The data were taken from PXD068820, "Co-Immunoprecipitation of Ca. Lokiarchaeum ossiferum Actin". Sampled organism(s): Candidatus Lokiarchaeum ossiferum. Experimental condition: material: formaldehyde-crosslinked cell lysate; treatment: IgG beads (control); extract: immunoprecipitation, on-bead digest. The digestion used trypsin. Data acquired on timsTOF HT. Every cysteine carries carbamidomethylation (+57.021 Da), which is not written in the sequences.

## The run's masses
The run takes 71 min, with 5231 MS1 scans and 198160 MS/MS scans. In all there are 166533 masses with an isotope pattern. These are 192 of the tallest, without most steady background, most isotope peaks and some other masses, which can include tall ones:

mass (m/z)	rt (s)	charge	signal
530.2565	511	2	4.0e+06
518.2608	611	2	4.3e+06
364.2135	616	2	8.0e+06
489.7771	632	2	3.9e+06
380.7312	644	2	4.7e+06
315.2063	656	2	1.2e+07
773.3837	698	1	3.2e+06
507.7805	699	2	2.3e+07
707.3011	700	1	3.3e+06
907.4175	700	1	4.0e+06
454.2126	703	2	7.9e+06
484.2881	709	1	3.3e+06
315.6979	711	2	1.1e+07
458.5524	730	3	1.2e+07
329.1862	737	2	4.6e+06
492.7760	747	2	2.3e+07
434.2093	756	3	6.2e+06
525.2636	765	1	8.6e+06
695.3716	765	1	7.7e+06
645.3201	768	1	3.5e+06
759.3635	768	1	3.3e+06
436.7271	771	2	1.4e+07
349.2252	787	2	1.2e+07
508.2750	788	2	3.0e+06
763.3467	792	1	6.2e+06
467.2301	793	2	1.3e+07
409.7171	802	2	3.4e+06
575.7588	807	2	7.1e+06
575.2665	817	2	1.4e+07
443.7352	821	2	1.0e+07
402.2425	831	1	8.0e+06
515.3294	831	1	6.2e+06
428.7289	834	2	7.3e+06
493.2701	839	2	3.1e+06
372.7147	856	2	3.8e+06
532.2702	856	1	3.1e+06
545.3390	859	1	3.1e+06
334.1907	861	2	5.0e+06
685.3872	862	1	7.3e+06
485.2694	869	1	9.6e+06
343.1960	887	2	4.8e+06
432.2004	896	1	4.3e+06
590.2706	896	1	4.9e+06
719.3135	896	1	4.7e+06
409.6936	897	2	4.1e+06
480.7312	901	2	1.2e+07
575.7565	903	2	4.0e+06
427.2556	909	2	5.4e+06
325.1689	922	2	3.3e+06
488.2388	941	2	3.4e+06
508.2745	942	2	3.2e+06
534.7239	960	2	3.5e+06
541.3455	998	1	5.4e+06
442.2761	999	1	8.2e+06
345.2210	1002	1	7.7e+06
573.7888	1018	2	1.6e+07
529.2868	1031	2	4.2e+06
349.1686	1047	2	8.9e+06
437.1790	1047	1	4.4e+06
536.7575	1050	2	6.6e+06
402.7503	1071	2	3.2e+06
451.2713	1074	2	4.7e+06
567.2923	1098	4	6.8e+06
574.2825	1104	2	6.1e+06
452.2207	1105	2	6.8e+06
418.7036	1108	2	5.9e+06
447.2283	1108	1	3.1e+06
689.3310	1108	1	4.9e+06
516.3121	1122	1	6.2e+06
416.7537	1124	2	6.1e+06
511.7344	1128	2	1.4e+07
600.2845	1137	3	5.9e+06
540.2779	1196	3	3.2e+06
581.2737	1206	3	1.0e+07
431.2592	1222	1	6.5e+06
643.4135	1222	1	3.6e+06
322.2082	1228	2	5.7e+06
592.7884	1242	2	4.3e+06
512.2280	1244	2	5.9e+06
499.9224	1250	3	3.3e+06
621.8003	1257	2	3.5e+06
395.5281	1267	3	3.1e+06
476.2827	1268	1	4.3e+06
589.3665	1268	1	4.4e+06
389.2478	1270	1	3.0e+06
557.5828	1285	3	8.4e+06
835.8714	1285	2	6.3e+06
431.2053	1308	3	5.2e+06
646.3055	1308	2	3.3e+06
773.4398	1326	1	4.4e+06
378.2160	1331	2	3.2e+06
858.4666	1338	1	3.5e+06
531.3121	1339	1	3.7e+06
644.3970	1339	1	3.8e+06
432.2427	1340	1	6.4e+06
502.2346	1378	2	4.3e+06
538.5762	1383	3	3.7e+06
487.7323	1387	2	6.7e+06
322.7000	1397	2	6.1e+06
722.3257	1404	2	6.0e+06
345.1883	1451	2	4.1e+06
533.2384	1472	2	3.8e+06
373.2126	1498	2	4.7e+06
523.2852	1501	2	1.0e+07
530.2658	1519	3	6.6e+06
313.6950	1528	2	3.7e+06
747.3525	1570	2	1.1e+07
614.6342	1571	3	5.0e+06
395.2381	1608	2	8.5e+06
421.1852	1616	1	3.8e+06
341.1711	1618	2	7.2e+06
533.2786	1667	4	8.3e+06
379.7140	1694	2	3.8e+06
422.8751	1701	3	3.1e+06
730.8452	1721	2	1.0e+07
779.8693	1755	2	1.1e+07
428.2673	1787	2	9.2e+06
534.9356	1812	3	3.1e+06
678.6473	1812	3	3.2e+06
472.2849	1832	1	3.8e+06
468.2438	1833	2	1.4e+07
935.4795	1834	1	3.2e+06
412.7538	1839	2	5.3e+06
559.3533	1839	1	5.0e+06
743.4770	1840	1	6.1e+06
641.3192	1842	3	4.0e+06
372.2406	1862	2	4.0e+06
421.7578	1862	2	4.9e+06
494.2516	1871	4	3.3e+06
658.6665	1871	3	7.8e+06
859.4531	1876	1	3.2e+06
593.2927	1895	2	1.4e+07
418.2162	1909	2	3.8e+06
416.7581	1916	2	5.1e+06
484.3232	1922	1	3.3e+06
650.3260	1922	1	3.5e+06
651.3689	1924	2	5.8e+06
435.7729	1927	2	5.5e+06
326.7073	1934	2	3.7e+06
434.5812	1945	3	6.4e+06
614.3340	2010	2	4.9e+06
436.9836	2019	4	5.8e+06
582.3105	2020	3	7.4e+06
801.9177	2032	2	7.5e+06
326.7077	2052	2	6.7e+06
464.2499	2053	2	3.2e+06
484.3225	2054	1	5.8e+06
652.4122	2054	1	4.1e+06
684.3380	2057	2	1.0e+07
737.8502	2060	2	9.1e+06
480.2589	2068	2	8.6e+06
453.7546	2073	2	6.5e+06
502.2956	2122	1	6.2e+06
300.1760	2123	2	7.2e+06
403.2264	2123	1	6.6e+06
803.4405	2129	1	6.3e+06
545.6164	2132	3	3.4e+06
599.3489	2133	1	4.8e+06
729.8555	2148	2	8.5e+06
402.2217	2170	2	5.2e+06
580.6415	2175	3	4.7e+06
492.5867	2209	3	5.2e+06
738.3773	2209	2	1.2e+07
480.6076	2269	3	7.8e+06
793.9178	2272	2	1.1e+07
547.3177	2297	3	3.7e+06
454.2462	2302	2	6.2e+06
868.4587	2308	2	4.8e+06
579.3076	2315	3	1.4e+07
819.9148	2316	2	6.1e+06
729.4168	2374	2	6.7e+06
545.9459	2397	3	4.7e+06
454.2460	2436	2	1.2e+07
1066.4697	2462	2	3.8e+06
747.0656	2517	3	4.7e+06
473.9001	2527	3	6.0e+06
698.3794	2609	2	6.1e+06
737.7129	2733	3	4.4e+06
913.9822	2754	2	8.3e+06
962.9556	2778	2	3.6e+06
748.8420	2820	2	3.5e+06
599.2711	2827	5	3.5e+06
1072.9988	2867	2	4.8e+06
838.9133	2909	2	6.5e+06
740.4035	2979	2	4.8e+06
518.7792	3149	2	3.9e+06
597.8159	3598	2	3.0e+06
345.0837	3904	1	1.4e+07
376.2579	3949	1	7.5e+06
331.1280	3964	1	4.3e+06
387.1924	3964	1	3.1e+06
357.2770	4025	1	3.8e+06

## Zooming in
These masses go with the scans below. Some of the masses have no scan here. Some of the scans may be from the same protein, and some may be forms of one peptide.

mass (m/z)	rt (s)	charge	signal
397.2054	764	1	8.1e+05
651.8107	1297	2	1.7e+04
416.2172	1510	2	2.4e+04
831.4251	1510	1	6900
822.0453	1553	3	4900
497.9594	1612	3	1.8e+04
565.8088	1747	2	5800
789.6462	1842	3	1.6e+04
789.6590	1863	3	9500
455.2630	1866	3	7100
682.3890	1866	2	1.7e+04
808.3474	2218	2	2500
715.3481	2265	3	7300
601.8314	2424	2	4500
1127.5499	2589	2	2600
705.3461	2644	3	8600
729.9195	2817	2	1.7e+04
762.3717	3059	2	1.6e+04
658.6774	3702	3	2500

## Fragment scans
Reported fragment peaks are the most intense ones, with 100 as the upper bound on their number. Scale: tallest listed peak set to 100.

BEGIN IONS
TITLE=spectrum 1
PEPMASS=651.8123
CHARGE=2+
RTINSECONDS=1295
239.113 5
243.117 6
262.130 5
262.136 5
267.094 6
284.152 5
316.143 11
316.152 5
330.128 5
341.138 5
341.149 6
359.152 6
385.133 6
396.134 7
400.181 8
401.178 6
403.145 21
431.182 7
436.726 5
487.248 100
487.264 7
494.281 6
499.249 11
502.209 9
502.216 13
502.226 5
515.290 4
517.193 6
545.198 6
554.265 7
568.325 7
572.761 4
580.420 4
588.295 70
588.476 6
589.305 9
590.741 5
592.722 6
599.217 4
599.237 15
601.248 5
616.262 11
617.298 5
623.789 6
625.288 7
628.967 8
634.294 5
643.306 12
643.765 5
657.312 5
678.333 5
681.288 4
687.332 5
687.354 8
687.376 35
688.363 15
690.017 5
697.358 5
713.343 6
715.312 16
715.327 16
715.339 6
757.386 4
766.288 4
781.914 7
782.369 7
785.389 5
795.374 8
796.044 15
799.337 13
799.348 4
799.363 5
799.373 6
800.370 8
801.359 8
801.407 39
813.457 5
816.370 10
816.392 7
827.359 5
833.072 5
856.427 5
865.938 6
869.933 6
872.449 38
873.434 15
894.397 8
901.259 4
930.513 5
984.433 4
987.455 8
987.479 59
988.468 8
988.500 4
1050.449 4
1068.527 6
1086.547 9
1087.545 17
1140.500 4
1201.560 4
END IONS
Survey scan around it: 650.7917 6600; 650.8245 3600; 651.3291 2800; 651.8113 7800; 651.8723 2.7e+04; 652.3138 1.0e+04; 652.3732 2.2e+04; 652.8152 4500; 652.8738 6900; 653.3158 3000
Ions assigned: y2 at 262.136, b3 at 316.152, int DVD at 330.128, int PQD at 341.149, int VDAN at 400.181, b4 at 431.182, y8^2+ at 436.726, y4 at 487.248, b5 at 502.216, y5 at 588.295, b6-NH3 at 599.237, b6 at 616.262, precursor-NH3^2+ at 643.306, a7 at 687.332, y6 at 687.376, b7 at 715.327, b8-NH3 at 799.348, y7 at 801.407, b8 at 816.370, y8 at 872.449, y9 at 987.479, y10-H2O at 1068.527, y10 at 1086.547, y11 at 1201.560
Top candidate: TDVDANVTPQDK (0.99)

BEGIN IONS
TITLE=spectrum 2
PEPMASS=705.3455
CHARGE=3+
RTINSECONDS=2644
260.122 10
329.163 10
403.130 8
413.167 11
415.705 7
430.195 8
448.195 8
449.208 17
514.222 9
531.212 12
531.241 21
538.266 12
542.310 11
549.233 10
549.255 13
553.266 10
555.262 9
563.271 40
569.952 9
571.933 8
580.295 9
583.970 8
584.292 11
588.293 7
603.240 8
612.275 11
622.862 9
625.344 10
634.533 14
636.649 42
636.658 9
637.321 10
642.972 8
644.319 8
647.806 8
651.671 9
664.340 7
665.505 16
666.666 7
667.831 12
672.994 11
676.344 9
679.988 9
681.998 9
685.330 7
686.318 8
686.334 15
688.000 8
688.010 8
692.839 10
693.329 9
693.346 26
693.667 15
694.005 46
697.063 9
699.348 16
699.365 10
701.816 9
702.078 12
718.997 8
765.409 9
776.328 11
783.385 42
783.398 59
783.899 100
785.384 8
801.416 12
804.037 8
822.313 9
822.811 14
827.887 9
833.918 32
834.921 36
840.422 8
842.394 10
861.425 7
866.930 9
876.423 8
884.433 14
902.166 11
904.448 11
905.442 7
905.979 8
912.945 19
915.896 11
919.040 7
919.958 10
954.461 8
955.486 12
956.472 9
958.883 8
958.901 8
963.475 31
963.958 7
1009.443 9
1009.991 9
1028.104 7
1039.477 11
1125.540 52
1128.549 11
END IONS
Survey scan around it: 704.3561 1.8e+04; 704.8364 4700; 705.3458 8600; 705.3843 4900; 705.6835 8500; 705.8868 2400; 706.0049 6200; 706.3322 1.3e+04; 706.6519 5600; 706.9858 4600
Ions assigned: int TTG at 260.122, b5-H2O at 430.195, b5 at 448.195, b6-H2O at 531.241, b6 at 549.255, y9^2+ at 563.271, y11^2+ at 685.330, y5 at 686.334, precursor-H2O^3+ at 699.348, y13^2+ at 783.398, y13^2+ isotope at 783.899, y6 at 785.384, y14^2+ at 833.918, b9 at 876.423, y15^2+ at 884.433, y16-NH3^2+ at 904.448, y16^2+ at 912.945, y17-H2O^2+ at 954.461, y17^2+ at 963.475, y9 at 1125.540
Top candidate: STTGTTPVMIPENVICEHK (0.99)

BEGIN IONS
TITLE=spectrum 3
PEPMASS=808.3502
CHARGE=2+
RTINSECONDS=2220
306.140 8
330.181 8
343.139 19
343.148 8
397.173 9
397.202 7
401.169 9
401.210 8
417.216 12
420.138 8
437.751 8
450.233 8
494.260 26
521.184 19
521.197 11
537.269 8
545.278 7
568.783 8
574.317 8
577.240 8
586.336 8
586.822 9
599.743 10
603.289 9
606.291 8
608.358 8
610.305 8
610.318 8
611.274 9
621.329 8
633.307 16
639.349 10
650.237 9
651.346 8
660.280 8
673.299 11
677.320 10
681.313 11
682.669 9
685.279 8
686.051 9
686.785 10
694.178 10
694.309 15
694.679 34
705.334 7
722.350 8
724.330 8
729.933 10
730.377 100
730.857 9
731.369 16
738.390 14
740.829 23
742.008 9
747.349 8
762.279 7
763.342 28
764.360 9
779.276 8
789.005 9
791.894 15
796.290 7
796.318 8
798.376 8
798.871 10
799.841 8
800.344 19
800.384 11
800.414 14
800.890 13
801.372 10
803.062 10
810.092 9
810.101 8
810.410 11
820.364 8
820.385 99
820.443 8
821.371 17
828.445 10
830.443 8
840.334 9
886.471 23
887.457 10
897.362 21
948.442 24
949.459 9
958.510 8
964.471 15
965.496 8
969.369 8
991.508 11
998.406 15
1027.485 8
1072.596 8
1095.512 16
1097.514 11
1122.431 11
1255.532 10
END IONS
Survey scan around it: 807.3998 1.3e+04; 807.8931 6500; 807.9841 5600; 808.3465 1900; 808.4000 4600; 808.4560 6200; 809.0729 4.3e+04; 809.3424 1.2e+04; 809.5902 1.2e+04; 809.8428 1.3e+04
Ions assigned: b3-H2O at 343.139, y3 at 397.202, y4 at 494.260, b4 at 521.184, b5-H2O at 650.237, b6-NH3 at 779.276, b6 at 796.318, precursor-NH3^2+ at 799.841, y7 at 820.385, y8 at 948.442, y9 at 1095.512, b9 at 1122.431, y10 at 1255.532
Top candidate: CSICFQPNDPYSK (0.99)

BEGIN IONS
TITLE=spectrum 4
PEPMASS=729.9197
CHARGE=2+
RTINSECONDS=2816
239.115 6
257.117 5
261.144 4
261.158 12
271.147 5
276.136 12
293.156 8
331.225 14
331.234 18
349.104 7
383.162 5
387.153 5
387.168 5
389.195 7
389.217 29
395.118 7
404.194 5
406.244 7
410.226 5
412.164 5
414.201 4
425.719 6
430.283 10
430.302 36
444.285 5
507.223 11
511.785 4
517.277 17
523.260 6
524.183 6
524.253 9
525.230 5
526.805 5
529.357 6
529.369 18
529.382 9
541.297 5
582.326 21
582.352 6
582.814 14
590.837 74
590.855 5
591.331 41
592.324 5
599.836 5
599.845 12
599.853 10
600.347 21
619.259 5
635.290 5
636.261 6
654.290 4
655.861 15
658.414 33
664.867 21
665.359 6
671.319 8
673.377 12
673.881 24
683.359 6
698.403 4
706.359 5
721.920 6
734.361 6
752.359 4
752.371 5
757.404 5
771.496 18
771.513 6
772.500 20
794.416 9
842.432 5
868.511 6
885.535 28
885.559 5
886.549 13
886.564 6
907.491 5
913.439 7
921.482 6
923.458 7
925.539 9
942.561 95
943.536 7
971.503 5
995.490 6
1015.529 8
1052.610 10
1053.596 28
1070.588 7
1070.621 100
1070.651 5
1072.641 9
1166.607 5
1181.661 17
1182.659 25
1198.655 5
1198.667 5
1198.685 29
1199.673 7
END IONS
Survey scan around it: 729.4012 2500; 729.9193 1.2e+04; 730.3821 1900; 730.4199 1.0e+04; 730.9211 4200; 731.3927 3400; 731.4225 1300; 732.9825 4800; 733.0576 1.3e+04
Ions assigned: b2 at 261.158, int FQ at 276.136, y3 at 331.234, b3 at 389.217, int FQQ at 404.194, int GNLE at 414.201, y4 at 430.302, b4 at 517.277, y10-H2O^2+ at 526.805, y5 at 529.369, y11-H2O^2+ at 590.837, y11-NH3^2+ at 591.331, y11^2+ at 599.845, y6 at 658.414, y12-NH3^2+ at 664.867, b6-NH3 at 671.319, y12^2+ at 673.377, y7 at 771.496, y8-NH3 at 868.511, y8 at 885.535, b8-NH3 at 913.439, y9-NH3 at 925.539, y9 at 942.561, y10-H2O at 1052.610, y10-NH3 at 1053.596, y10 at 1070.621, y11-NH3 at 1181.661, y11-NH3 isotope at 1182.659, y11 at 1198.685
Top candidate: IFQQGNLEVVALK (0.99)

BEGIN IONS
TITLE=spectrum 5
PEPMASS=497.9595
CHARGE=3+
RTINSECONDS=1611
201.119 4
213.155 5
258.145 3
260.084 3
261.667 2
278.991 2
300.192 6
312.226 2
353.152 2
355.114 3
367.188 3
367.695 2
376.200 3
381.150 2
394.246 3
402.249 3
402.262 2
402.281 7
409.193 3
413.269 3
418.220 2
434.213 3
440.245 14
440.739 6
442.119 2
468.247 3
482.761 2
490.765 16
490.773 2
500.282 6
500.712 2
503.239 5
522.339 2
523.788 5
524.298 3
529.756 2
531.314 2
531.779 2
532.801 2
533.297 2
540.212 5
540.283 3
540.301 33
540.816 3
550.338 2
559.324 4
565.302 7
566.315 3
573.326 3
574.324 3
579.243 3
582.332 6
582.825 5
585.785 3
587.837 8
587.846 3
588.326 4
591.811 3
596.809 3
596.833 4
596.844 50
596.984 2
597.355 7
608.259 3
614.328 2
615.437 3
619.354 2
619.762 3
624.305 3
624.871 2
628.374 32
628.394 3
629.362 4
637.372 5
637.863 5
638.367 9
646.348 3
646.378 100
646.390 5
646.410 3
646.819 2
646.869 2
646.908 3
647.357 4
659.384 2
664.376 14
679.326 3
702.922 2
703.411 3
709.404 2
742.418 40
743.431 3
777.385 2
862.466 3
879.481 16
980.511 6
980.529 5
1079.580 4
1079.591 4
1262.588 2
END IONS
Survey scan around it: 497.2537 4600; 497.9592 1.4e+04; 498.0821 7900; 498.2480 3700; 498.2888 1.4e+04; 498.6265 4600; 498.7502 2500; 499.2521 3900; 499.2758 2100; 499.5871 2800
Ions assigned: b2 at 201.119, b3 at 300.192, int VIV at 312.226, y3 at 402.281, b4 at 413.269, y7^2+ at 440.245, y8^2+ at 490.765, y9-NH3^2+ at 531.779, y9^2+ at 540.301, y10-H2O^2+ at 587.837, y10-NH3^2+ at 588.326, y10^2+ at 596.844, y5 at 628.374, y11-H2O^2+ at 637.372, y11-NH3^2+ at 637.863, y11^2+ at 646.378, b12-H2O^2+ at 664.376, y12^2+ at 702.922, y6 at 742.418, y7-NH3 at 862.466, y7 at 879.481, y8 at 980.529, y9 at 1079.591
Top candidate: SIVIVTHNPEVRK (0.99)

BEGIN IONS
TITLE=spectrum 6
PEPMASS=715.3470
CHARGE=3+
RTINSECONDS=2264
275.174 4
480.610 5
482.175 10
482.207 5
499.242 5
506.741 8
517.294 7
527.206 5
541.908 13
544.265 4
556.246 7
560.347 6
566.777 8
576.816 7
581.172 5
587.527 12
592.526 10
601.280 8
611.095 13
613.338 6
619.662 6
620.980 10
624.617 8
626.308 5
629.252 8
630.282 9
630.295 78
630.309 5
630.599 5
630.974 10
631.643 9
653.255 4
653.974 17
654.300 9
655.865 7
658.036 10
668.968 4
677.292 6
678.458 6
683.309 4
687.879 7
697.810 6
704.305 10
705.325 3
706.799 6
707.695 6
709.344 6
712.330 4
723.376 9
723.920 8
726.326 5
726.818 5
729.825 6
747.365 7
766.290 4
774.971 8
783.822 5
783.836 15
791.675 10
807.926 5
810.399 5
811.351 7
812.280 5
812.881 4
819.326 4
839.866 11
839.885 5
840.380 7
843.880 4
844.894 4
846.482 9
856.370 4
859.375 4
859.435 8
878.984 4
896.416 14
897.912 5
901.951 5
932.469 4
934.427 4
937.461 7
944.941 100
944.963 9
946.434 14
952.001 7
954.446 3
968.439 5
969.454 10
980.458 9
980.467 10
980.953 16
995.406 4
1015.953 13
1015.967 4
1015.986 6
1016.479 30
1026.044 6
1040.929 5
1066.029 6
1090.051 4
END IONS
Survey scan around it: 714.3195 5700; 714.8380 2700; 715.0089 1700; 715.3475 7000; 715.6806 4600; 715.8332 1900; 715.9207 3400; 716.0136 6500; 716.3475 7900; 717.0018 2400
Ions assigned: y2 at 275.174, y16^3+ at 630.295, y17^3+ at 653.974, precursor-H2O^3+ at 709.344, y14^2+ at 839.866, y15^2+ at 896.416, y16^2+ at 944.941, y17^2+ at 980.458, y17^2+ isotope at 980.953, y18^2+ at 1015.967
Top candidate: IAAPLLDENEMNRGTEDQK (0.75)

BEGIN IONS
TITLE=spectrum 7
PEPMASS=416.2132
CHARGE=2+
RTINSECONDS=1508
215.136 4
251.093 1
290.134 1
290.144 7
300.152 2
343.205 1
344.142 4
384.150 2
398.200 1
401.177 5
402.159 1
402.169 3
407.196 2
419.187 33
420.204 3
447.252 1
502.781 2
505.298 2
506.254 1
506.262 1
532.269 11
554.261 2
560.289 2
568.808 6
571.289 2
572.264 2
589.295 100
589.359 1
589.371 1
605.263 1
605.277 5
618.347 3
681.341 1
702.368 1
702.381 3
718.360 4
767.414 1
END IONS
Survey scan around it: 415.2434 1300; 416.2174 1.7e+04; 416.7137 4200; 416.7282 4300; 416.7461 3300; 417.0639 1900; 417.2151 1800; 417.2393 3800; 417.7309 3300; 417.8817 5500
Ions assigned: a2 at 215.136, y2 at 290.144, b3 at 300.152, y3-H2O at 401.177, y3-NH3 at 402.159, y3 at 419.187, y4 at 532.269, y5-H2O at 571.289, y5-NH3 at 572.264, y5 at 589.295, y6 at 702.381
Top candidate: EIGLEDR (0.99)

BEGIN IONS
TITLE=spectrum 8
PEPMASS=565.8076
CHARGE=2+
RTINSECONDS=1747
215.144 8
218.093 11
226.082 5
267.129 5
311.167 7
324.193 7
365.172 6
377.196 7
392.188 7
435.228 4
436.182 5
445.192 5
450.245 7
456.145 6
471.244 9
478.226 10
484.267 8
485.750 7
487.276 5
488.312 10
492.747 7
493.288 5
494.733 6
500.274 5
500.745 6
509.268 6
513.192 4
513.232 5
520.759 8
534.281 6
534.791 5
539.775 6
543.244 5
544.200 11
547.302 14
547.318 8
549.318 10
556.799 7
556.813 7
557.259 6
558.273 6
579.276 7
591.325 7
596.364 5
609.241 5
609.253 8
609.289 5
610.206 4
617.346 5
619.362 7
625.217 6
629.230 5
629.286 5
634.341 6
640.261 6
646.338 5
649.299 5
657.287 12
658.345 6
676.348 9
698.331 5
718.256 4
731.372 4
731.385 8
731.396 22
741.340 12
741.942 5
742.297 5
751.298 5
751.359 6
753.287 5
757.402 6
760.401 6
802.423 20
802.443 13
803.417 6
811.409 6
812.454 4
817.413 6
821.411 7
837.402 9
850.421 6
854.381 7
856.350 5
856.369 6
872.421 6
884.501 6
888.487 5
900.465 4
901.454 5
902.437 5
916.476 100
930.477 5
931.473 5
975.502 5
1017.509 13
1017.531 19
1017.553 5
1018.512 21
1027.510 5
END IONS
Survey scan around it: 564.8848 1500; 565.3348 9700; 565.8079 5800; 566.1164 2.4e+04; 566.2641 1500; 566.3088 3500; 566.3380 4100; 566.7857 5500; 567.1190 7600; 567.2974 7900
Ions assigned: b3-H2O at 311.167, int EDLI at 471.244, y4 at 488.312, y9-NH3^2+ at 500.745, y9^2+ at 509.268, precursor-H2O^2+ at 556.799, y5 at 617.346, y6 at 731.396, y7 at 802.423, b8-NH3 at 854.381, y8 at 916.476, y9 at 1017.531
Top candidate: LTNANEDLIK (0.99)

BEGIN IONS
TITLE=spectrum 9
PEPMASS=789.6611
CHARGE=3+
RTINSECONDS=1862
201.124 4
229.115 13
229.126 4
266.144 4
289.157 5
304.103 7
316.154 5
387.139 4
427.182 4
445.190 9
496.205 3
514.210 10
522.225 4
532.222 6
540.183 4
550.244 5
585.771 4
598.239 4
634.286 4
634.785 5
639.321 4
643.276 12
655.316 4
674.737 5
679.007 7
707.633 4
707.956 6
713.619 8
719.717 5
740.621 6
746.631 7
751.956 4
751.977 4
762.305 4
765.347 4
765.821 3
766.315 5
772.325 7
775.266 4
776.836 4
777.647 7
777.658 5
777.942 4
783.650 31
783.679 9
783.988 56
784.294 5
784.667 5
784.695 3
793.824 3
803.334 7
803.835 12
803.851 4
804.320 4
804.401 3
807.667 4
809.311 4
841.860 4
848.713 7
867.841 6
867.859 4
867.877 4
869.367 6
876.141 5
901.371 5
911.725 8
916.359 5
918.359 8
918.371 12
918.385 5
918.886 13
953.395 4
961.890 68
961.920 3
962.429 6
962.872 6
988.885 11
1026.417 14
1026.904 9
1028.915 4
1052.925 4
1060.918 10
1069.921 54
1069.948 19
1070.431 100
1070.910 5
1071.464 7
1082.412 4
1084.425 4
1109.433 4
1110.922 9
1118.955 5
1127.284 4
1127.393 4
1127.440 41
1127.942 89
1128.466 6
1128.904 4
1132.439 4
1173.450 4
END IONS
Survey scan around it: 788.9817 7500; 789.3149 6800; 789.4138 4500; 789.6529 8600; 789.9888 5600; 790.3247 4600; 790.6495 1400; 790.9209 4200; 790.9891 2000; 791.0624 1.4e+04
Ions assigned: a2 at 201.124, b2 at 229.115, b3 at 316.154, b4-H2O at 427.182, b4 at 445.190, b5-H2O at 514.210, y4 at 522.225, b5 at 532.222, b10^2+ at 550.244, b11^2+ at 585.771, b12-H2O^2+ at 634.286, b12-H2O^2+ isotope at 634.785, b12^2+ at 643.276, y19^3+ at 713.619, b7 at 762.305, precursor-H2O^3+ at 783.650, precursor-NH3^3+ at 783.988, b15^2+ at 793.824, y14^2+ at 803.334, y14^2+ isotope at 803.835, y15^2+ at 867.859, y16^2+ at 918.371, y17-NH3^2+ at 953.395, y17^2+ at 961.890, b9 at 962.429, y18^2+ at 1026.417, y19-H2O^2+ at 1060.918, y19^2+ at 1069.921, y19^2+ isotope at 1070.431, y9 at 1082.412, b20^2+ at 1110.922, y20^2+ at 1127.440, y20^2+ isotope at 1127.942
Top candidate: IDSESTESIHADDEGMQEMDK (0.99)

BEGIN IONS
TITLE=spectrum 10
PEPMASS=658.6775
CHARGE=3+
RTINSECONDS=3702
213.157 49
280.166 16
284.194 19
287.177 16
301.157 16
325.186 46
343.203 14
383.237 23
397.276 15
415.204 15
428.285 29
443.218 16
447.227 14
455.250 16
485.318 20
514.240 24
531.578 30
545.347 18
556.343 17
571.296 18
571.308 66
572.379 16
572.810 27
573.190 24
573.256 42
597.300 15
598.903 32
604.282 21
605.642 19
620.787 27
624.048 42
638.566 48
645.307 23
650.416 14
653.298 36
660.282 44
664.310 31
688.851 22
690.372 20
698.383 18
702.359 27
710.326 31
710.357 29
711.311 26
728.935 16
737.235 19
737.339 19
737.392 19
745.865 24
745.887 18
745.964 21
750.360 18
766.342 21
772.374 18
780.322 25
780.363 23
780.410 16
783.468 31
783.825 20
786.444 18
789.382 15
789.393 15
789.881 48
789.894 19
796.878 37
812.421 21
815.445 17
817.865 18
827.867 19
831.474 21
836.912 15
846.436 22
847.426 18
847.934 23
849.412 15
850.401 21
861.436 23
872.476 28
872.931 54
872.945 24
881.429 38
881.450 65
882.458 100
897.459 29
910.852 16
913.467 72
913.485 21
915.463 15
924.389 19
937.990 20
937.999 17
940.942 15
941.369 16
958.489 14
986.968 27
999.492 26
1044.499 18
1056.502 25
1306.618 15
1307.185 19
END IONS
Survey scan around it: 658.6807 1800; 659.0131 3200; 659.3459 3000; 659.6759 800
Ions assigned: b2 at 213.157, b3 at 284.194, y3 at 383.237, b4 at 397.276, y9-NH3^2+ at 514.240, y11-NH3^2+ at 645.307, b7-H2O at 650.416, y6 at 698.383, y12^2+ at 710.357, y13^2+ at 745.865, b8 at 783.468, y14^2+ at 789.382, y7 at 812.421, y15-H2O^2+ at 836.912, y16-NH3^2+ at 872.931, y16^2+ at 881.450, y8 at 913.467, y17^2+ at 937.990, y9 at 1044.499, y11 at 1306.618
Top candidate: VLALSALDFMTNSDLVHK (0.99)

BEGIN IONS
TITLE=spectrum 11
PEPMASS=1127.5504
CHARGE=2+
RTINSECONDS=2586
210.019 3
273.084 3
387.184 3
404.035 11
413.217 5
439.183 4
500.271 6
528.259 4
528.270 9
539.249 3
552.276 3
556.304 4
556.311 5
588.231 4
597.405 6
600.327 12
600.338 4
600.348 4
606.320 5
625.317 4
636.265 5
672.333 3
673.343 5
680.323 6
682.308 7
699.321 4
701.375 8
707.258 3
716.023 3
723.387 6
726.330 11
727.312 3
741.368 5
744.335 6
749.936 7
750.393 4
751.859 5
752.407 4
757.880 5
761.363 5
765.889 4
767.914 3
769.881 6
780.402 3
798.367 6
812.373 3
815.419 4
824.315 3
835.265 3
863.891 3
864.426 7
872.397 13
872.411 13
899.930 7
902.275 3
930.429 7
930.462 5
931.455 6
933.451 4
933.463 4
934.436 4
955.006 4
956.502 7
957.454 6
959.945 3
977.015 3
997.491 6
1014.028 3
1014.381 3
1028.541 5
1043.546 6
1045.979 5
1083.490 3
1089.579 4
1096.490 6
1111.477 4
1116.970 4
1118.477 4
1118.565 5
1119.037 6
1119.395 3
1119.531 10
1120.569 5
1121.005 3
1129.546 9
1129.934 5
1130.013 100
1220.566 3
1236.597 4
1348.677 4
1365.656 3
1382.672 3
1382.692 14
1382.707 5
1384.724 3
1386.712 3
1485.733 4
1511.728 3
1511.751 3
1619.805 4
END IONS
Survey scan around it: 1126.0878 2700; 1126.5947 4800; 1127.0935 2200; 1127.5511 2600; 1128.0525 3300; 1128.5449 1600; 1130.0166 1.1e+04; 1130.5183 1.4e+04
Ions assigned: a5 at 500.271, b5 at 528.270, y5 at 600.338, y6 at 701.375, b7-H2O at 726.330, b7 at 744.335, y7 at 815.419, b8 at 872.397, y8 at 930.462, y17^2+ at 977.015, y9 at 1043.546, b10 at 1083.490, precursor-NH3^2+ at 1119.037, precursor-NH3^2+ isotope at 1119.531, y12-NH3 at 1365.656, y12 at 1382.692
Top candidate: DADLLSEQPNQIDNTPNLEK (0.99)

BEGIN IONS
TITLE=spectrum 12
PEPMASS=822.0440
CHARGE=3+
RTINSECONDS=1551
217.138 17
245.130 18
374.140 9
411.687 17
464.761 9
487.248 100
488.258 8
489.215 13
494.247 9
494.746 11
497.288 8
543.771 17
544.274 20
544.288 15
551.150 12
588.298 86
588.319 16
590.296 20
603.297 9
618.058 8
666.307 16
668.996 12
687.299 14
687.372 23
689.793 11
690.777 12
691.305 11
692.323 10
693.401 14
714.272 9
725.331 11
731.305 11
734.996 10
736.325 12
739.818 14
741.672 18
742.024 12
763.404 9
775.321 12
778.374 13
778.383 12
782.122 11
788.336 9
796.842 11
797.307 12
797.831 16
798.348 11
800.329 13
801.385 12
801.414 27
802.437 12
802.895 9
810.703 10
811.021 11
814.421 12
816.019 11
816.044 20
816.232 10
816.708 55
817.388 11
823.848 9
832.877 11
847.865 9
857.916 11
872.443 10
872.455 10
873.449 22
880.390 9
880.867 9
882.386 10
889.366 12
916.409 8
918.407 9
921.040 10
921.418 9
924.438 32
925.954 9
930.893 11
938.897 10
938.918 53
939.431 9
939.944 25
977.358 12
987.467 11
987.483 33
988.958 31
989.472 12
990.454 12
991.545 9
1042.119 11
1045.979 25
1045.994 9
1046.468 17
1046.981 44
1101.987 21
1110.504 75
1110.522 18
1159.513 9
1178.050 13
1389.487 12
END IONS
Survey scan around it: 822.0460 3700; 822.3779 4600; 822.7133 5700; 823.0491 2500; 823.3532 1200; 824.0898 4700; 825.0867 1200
Compared with scan 1, this peptide measures about 1161.50 Da heavier. The peaks in common include scan 1's y4, y5, y6, y7, y8 and y9.
Ions assigned: a2 at 217.138, b2 at 245.130, y4 at 487.248, y9^2+ at 494.247, y9^2+ isotope at 494.746, y10^2+ at 543.771, y10^2+ isotope at 544.274, y5 at 588.298, y6 at 687.372, b12^2+ at 689.793, b6-NH3 at 714.272, b6 at 731.305, b14-NH3^2+ at 788.336, b14^2+ at 796.842, y7 at 801.414, y15^2+ at 802.895, precursor-H2O^3+ at 816.044, b15-NH3^2+ at 823.848, y8 at 872.443, b16-H2O^2+ at 880.390, b16-NH3^2+ at 880.867, y17^2+ at 924.438, b17^2+ at 938.918, y9 at 987.467, y18^2+ at 988.958, y19^2+ at 1045.979, b20^2+ at 1101.987, y20^2+ at 1110.504, b21^2+ at 1159.513
Top candidate: MIENENESSKTDVDANVTPQDK (0.99)

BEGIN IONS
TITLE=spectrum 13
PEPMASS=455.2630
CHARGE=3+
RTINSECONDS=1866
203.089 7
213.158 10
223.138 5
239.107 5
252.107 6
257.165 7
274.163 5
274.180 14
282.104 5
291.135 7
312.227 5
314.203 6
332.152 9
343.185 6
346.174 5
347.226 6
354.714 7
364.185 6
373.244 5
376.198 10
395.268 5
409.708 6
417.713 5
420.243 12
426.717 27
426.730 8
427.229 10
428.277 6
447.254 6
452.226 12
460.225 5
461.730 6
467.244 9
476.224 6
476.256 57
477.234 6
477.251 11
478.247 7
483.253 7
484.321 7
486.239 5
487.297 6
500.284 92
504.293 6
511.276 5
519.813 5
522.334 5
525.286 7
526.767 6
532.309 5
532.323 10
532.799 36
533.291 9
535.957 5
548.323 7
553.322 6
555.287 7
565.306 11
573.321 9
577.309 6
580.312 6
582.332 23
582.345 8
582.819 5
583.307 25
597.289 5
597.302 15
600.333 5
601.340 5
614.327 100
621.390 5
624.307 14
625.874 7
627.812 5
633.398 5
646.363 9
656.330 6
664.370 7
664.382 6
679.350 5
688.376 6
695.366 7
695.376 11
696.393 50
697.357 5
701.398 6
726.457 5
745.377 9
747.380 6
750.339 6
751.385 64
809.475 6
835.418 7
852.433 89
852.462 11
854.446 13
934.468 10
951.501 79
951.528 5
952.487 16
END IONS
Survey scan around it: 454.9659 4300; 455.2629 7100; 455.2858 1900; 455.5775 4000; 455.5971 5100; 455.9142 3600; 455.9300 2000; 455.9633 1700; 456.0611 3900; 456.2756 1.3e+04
Against scan 5, this peptide measures about 128.09 Da lighter. Moved by the same mass, divided by the ion's charge: that scan's y5 to 500.284 (y4 here), y6 to 614.327 (y5 here), y7 to 751.385 (y6 here), y7^2+ to 376.198 (y6^2+ here), y8 to 852.433 (y7 here).
Ions assigned: int IV at 213.158, y2-NH3 at 257.165, int VIV at 312.227, y6^2+ at 376.198, b4-H2O at 395.268, y7-H2O^2+ at 417.713, y7^2+ at 426.717, int VTHN at 452.226, y8-H2O^2+ at 467.244, y8^2+ at 476.256, y4-NH3 at 483.253, y4 at 500.284, y9^2+ at 532.799, y10-H2O^2+ at 573.321, y10^2+ at 582.332, y5-NH3 at 597.302, y5 at 614.327, y6 at 751.385, y7-NH3 at 835.418, y7 at 852.433, y8-NH3 at 934.468, y8 at 951.501
Top candidate: SIVIVTHNPEVR (0.99)

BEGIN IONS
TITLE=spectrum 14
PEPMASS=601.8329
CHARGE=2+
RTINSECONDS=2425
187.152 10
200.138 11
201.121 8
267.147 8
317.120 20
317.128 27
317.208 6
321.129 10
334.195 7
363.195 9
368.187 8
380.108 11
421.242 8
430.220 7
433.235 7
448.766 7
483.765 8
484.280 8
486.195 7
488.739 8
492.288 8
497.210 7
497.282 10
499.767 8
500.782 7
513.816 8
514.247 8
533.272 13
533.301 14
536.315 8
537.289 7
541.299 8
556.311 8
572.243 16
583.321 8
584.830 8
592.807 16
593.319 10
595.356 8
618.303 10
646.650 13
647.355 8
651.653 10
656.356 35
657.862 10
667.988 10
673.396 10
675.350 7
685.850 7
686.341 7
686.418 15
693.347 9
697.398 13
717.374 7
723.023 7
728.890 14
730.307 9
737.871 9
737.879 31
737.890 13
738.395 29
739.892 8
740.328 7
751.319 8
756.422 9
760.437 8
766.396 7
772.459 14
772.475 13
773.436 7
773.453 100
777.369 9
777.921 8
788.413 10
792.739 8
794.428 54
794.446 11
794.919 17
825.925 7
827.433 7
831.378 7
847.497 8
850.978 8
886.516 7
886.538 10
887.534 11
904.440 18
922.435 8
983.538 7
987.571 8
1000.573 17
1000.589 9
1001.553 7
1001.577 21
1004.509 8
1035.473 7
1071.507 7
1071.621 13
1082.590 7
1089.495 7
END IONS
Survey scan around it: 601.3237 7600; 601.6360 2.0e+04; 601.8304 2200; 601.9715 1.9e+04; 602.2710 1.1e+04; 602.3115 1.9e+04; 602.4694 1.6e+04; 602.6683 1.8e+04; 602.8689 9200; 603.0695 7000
Ions assigned: b3 at 317.128, b4 at 430.220, y9-NH3^2+ at 492.288, y10^2+ at 536.315, precursor-NH3^2+ at 593.319, y6 at 686.418, y7-NH3 at 756.422, y7 at 773.453, y8 at 886.538, y9-NH3 at 983.538, y9 at 1000.573, y10 at 1071.621
Top candidate: MANLSQQLGIK (0.99)

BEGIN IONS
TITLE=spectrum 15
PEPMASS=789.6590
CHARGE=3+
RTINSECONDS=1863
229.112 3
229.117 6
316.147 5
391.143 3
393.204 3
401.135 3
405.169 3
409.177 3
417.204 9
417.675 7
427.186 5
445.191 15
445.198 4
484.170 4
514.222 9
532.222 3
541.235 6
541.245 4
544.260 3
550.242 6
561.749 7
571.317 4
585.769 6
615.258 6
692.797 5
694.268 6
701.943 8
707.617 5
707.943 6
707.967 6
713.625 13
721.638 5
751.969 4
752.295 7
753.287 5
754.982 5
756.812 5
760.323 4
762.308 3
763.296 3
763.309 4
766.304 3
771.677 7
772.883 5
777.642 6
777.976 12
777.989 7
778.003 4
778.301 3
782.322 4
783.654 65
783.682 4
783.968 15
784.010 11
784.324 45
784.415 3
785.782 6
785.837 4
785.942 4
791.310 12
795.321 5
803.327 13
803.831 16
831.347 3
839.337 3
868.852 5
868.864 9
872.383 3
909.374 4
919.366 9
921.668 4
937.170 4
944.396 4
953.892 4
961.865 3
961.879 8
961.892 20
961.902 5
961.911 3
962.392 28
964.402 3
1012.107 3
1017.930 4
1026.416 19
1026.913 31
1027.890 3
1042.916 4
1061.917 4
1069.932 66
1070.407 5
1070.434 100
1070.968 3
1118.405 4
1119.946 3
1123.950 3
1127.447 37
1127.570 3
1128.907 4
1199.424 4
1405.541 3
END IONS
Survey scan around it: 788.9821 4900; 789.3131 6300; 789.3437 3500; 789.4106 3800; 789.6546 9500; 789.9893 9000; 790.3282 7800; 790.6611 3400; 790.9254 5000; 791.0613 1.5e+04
Same precursor as scan 9 and at about the same time. Shared peaks include that scan's b7, b10^2+, b11^2+, y14^2+, y17^2+, y18^2+, y19^2+ and y20^2+.
Ions assigned: b2 at 229.117, b3 at 316.147, b4-H2O at 427.186, b4 at 445.191, b5-H2O at 514.222, b5 at 532.222, b10-H2O^2+ at 541.245, b10^2+ at 550.242, b11^2+ at 585.769, b6-H2O at 615.258, y12-H2O^2+ at 694.268, b7 at 762.308, y6-H2O at 763.309, precursor-H2O^3+ at 783.654, precursor-NH3^3+ at 783.968, y14^2+ at 803.327, y14^2+ isotope at 803.831, b8-H2O at 831.347, y16-H2O^2+ at 909.374, y17^2+ at 961.892, y17^2+ isotope at 962.392, y18^2+ at 1026.416, y18^2+ isotope at 1026.913, y19^2+ at 1069.932, y19^2+ isotope at 1070.434, y20^2+ at 1127.447, y12 at 1405.541
Top candidate: IDSESTESIHADDEGMQEMDK (0.90)

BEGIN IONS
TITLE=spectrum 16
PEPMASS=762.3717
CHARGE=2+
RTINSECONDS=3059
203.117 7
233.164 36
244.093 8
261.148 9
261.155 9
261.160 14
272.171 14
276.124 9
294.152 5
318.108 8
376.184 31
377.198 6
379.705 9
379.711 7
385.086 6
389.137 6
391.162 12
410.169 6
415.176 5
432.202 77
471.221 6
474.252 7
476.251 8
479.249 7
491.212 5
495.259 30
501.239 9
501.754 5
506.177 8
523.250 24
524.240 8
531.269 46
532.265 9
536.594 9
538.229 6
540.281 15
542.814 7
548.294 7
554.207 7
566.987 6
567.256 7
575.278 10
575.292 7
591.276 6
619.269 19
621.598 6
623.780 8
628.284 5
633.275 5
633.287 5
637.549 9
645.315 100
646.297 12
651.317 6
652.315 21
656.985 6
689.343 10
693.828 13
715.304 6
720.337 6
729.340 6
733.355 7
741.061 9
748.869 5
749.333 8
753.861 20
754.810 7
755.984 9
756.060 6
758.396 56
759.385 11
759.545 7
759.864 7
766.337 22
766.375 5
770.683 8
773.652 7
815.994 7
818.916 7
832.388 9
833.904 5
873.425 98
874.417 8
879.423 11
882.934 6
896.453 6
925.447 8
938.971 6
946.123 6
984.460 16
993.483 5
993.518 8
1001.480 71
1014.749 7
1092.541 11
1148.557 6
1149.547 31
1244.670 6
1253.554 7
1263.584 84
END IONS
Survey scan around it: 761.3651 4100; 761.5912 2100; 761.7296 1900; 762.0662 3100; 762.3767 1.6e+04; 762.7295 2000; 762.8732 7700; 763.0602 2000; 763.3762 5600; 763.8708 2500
Ions assigned: a2 at 233.164, int QD at 244.093, b2 at 261.160, y2 at 272.171, b3 at 376.184, y6^2+ at 379.705, int DFQ at 391.162, y3-NH3 at 415.176, y3 at 432.202, int QDIN at 471.221, a4 at 495.259, y8^2+ at 501.239, b4 at 523.250, y4 at 531.269, y10-NH3^2+ at 623.780, y5-NH3 at 628.284, y5 at 645.315, b5 at 651.317, precursor-NH3^2+ at 753.861, y6 at 758.396, b6 at 766.337, y7 at 873.425, b7 at 879.423, y8-NH3 at 984.460, b8 at 993.483, y8 at 1001.480, b9 at 1092.541, y9 at 1148.557, y10 at 1263.584
Top candidate: FIDFQDINVCPR (0.99)

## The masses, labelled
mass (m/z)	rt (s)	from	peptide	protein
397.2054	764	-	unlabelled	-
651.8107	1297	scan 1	TDVDANVTPQDK	Vitamin B12 import ATP-binding protein BtuD (A0ABY6HM24)
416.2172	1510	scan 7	EIGLEDR	Vitamin B12 import ATP-binding protein BtuD (A0ABY6HM24)
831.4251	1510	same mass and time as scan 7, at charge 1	EIGLEDR	Vitamin B12 import ATP-binding protein BtuD (A0ABY6HM24)
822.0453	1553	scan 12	MIENENESSKTDVDANVTPQDK	Vitamin B12 import ATP-binding protein BtuD (A0ABY6HM24)
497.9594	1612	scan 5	SIVIVTHNPEVRK	Vitamin B12 import ATP-binding protein BtuD (A0ABY6HM24)
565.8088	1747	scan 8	LTNANEDLIK	Uncharacterized protein (A0ABY6HWT9)
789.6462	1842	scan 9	IDSESTESIHADDEGMQEMDK	Vitamin B12 import ATP-binding protein BtuD (A0ABY6HM24)
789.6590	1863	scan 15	IDSESTESIHADDEGMQEMDK	Vitamin B12 import ATP-binding protein BtuD (A0ABY6HM24)
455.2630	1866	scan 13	SIVIVTHNPEVR	Vitamin B12 import ATP-binding protein BtuD (A0ABY6HM24)
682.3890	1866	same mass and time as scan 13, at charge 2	SIVIVTHNPEVR	Vitamin B12 import ATP-binding protein BtuD (A0ABY6HM24)
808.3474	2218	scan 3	CSICFQPNDPYSK	VWFA domain-containing protein (A0ABY6HTT0)
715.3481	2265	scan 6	IAAPLLDENEMNRGTEDQK (uncertain)	VWFA domain-containing protein (A0ABY6HTT0), if the peptide is right
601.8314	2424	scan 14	MANLSQQLGIK	VWFA domain-containing protein (A0ABY6HTT0)
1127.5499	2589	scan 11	DADLLSEQPNQIDNTPNLEK	Uncharacterized protein (A0ABY6HWT9)
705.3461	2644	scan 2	STTGTTPVMIPENVICEHK	Uncharacterized protein (A0ABY6HME9)
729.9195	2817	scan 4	IFQQGNLEVVALK	Vitamin B12 import ATP-binding protein BtuD (A0ABY6HM24)
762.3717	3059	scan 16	FIDFQDINVCPR	Vitamin B12 import ATP-binding protein BtuD (A0ABY6HM24)
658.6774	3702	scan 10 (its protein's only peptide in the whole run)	VLALSALDFMTNSDLVHK	N-acetyldiaminopimelate deacetylase (A0ABY6HNY9) (rests on one peptide)

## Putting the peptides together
- Scans 1, 4, 5, 7, 9, 12, 13, 15 and 16: 8 peptides of Vitamin B12 import ATP-binding protein BtuD (NEF87_000850, A0ABY6HM24). These scans cover residues 1-22, 41-53, 159-165, 226-238, 258-278 and 299-310 of its 363 residues.
- Scans 3 and 14: 2 peptides of VWFA domain-containing protein (NEF87_003043, A0ABY6HTT0). These scans cover residues 120-130 and 232-244 of its 393 residues. Scan 6 may belong here too.
- Scans 8 and 11: 2 peptides of Uncharacterized protein (NEF87_004170, A0ABY6HWT9). These scans cover residues 308-327 and 409-418 of its 557 residues.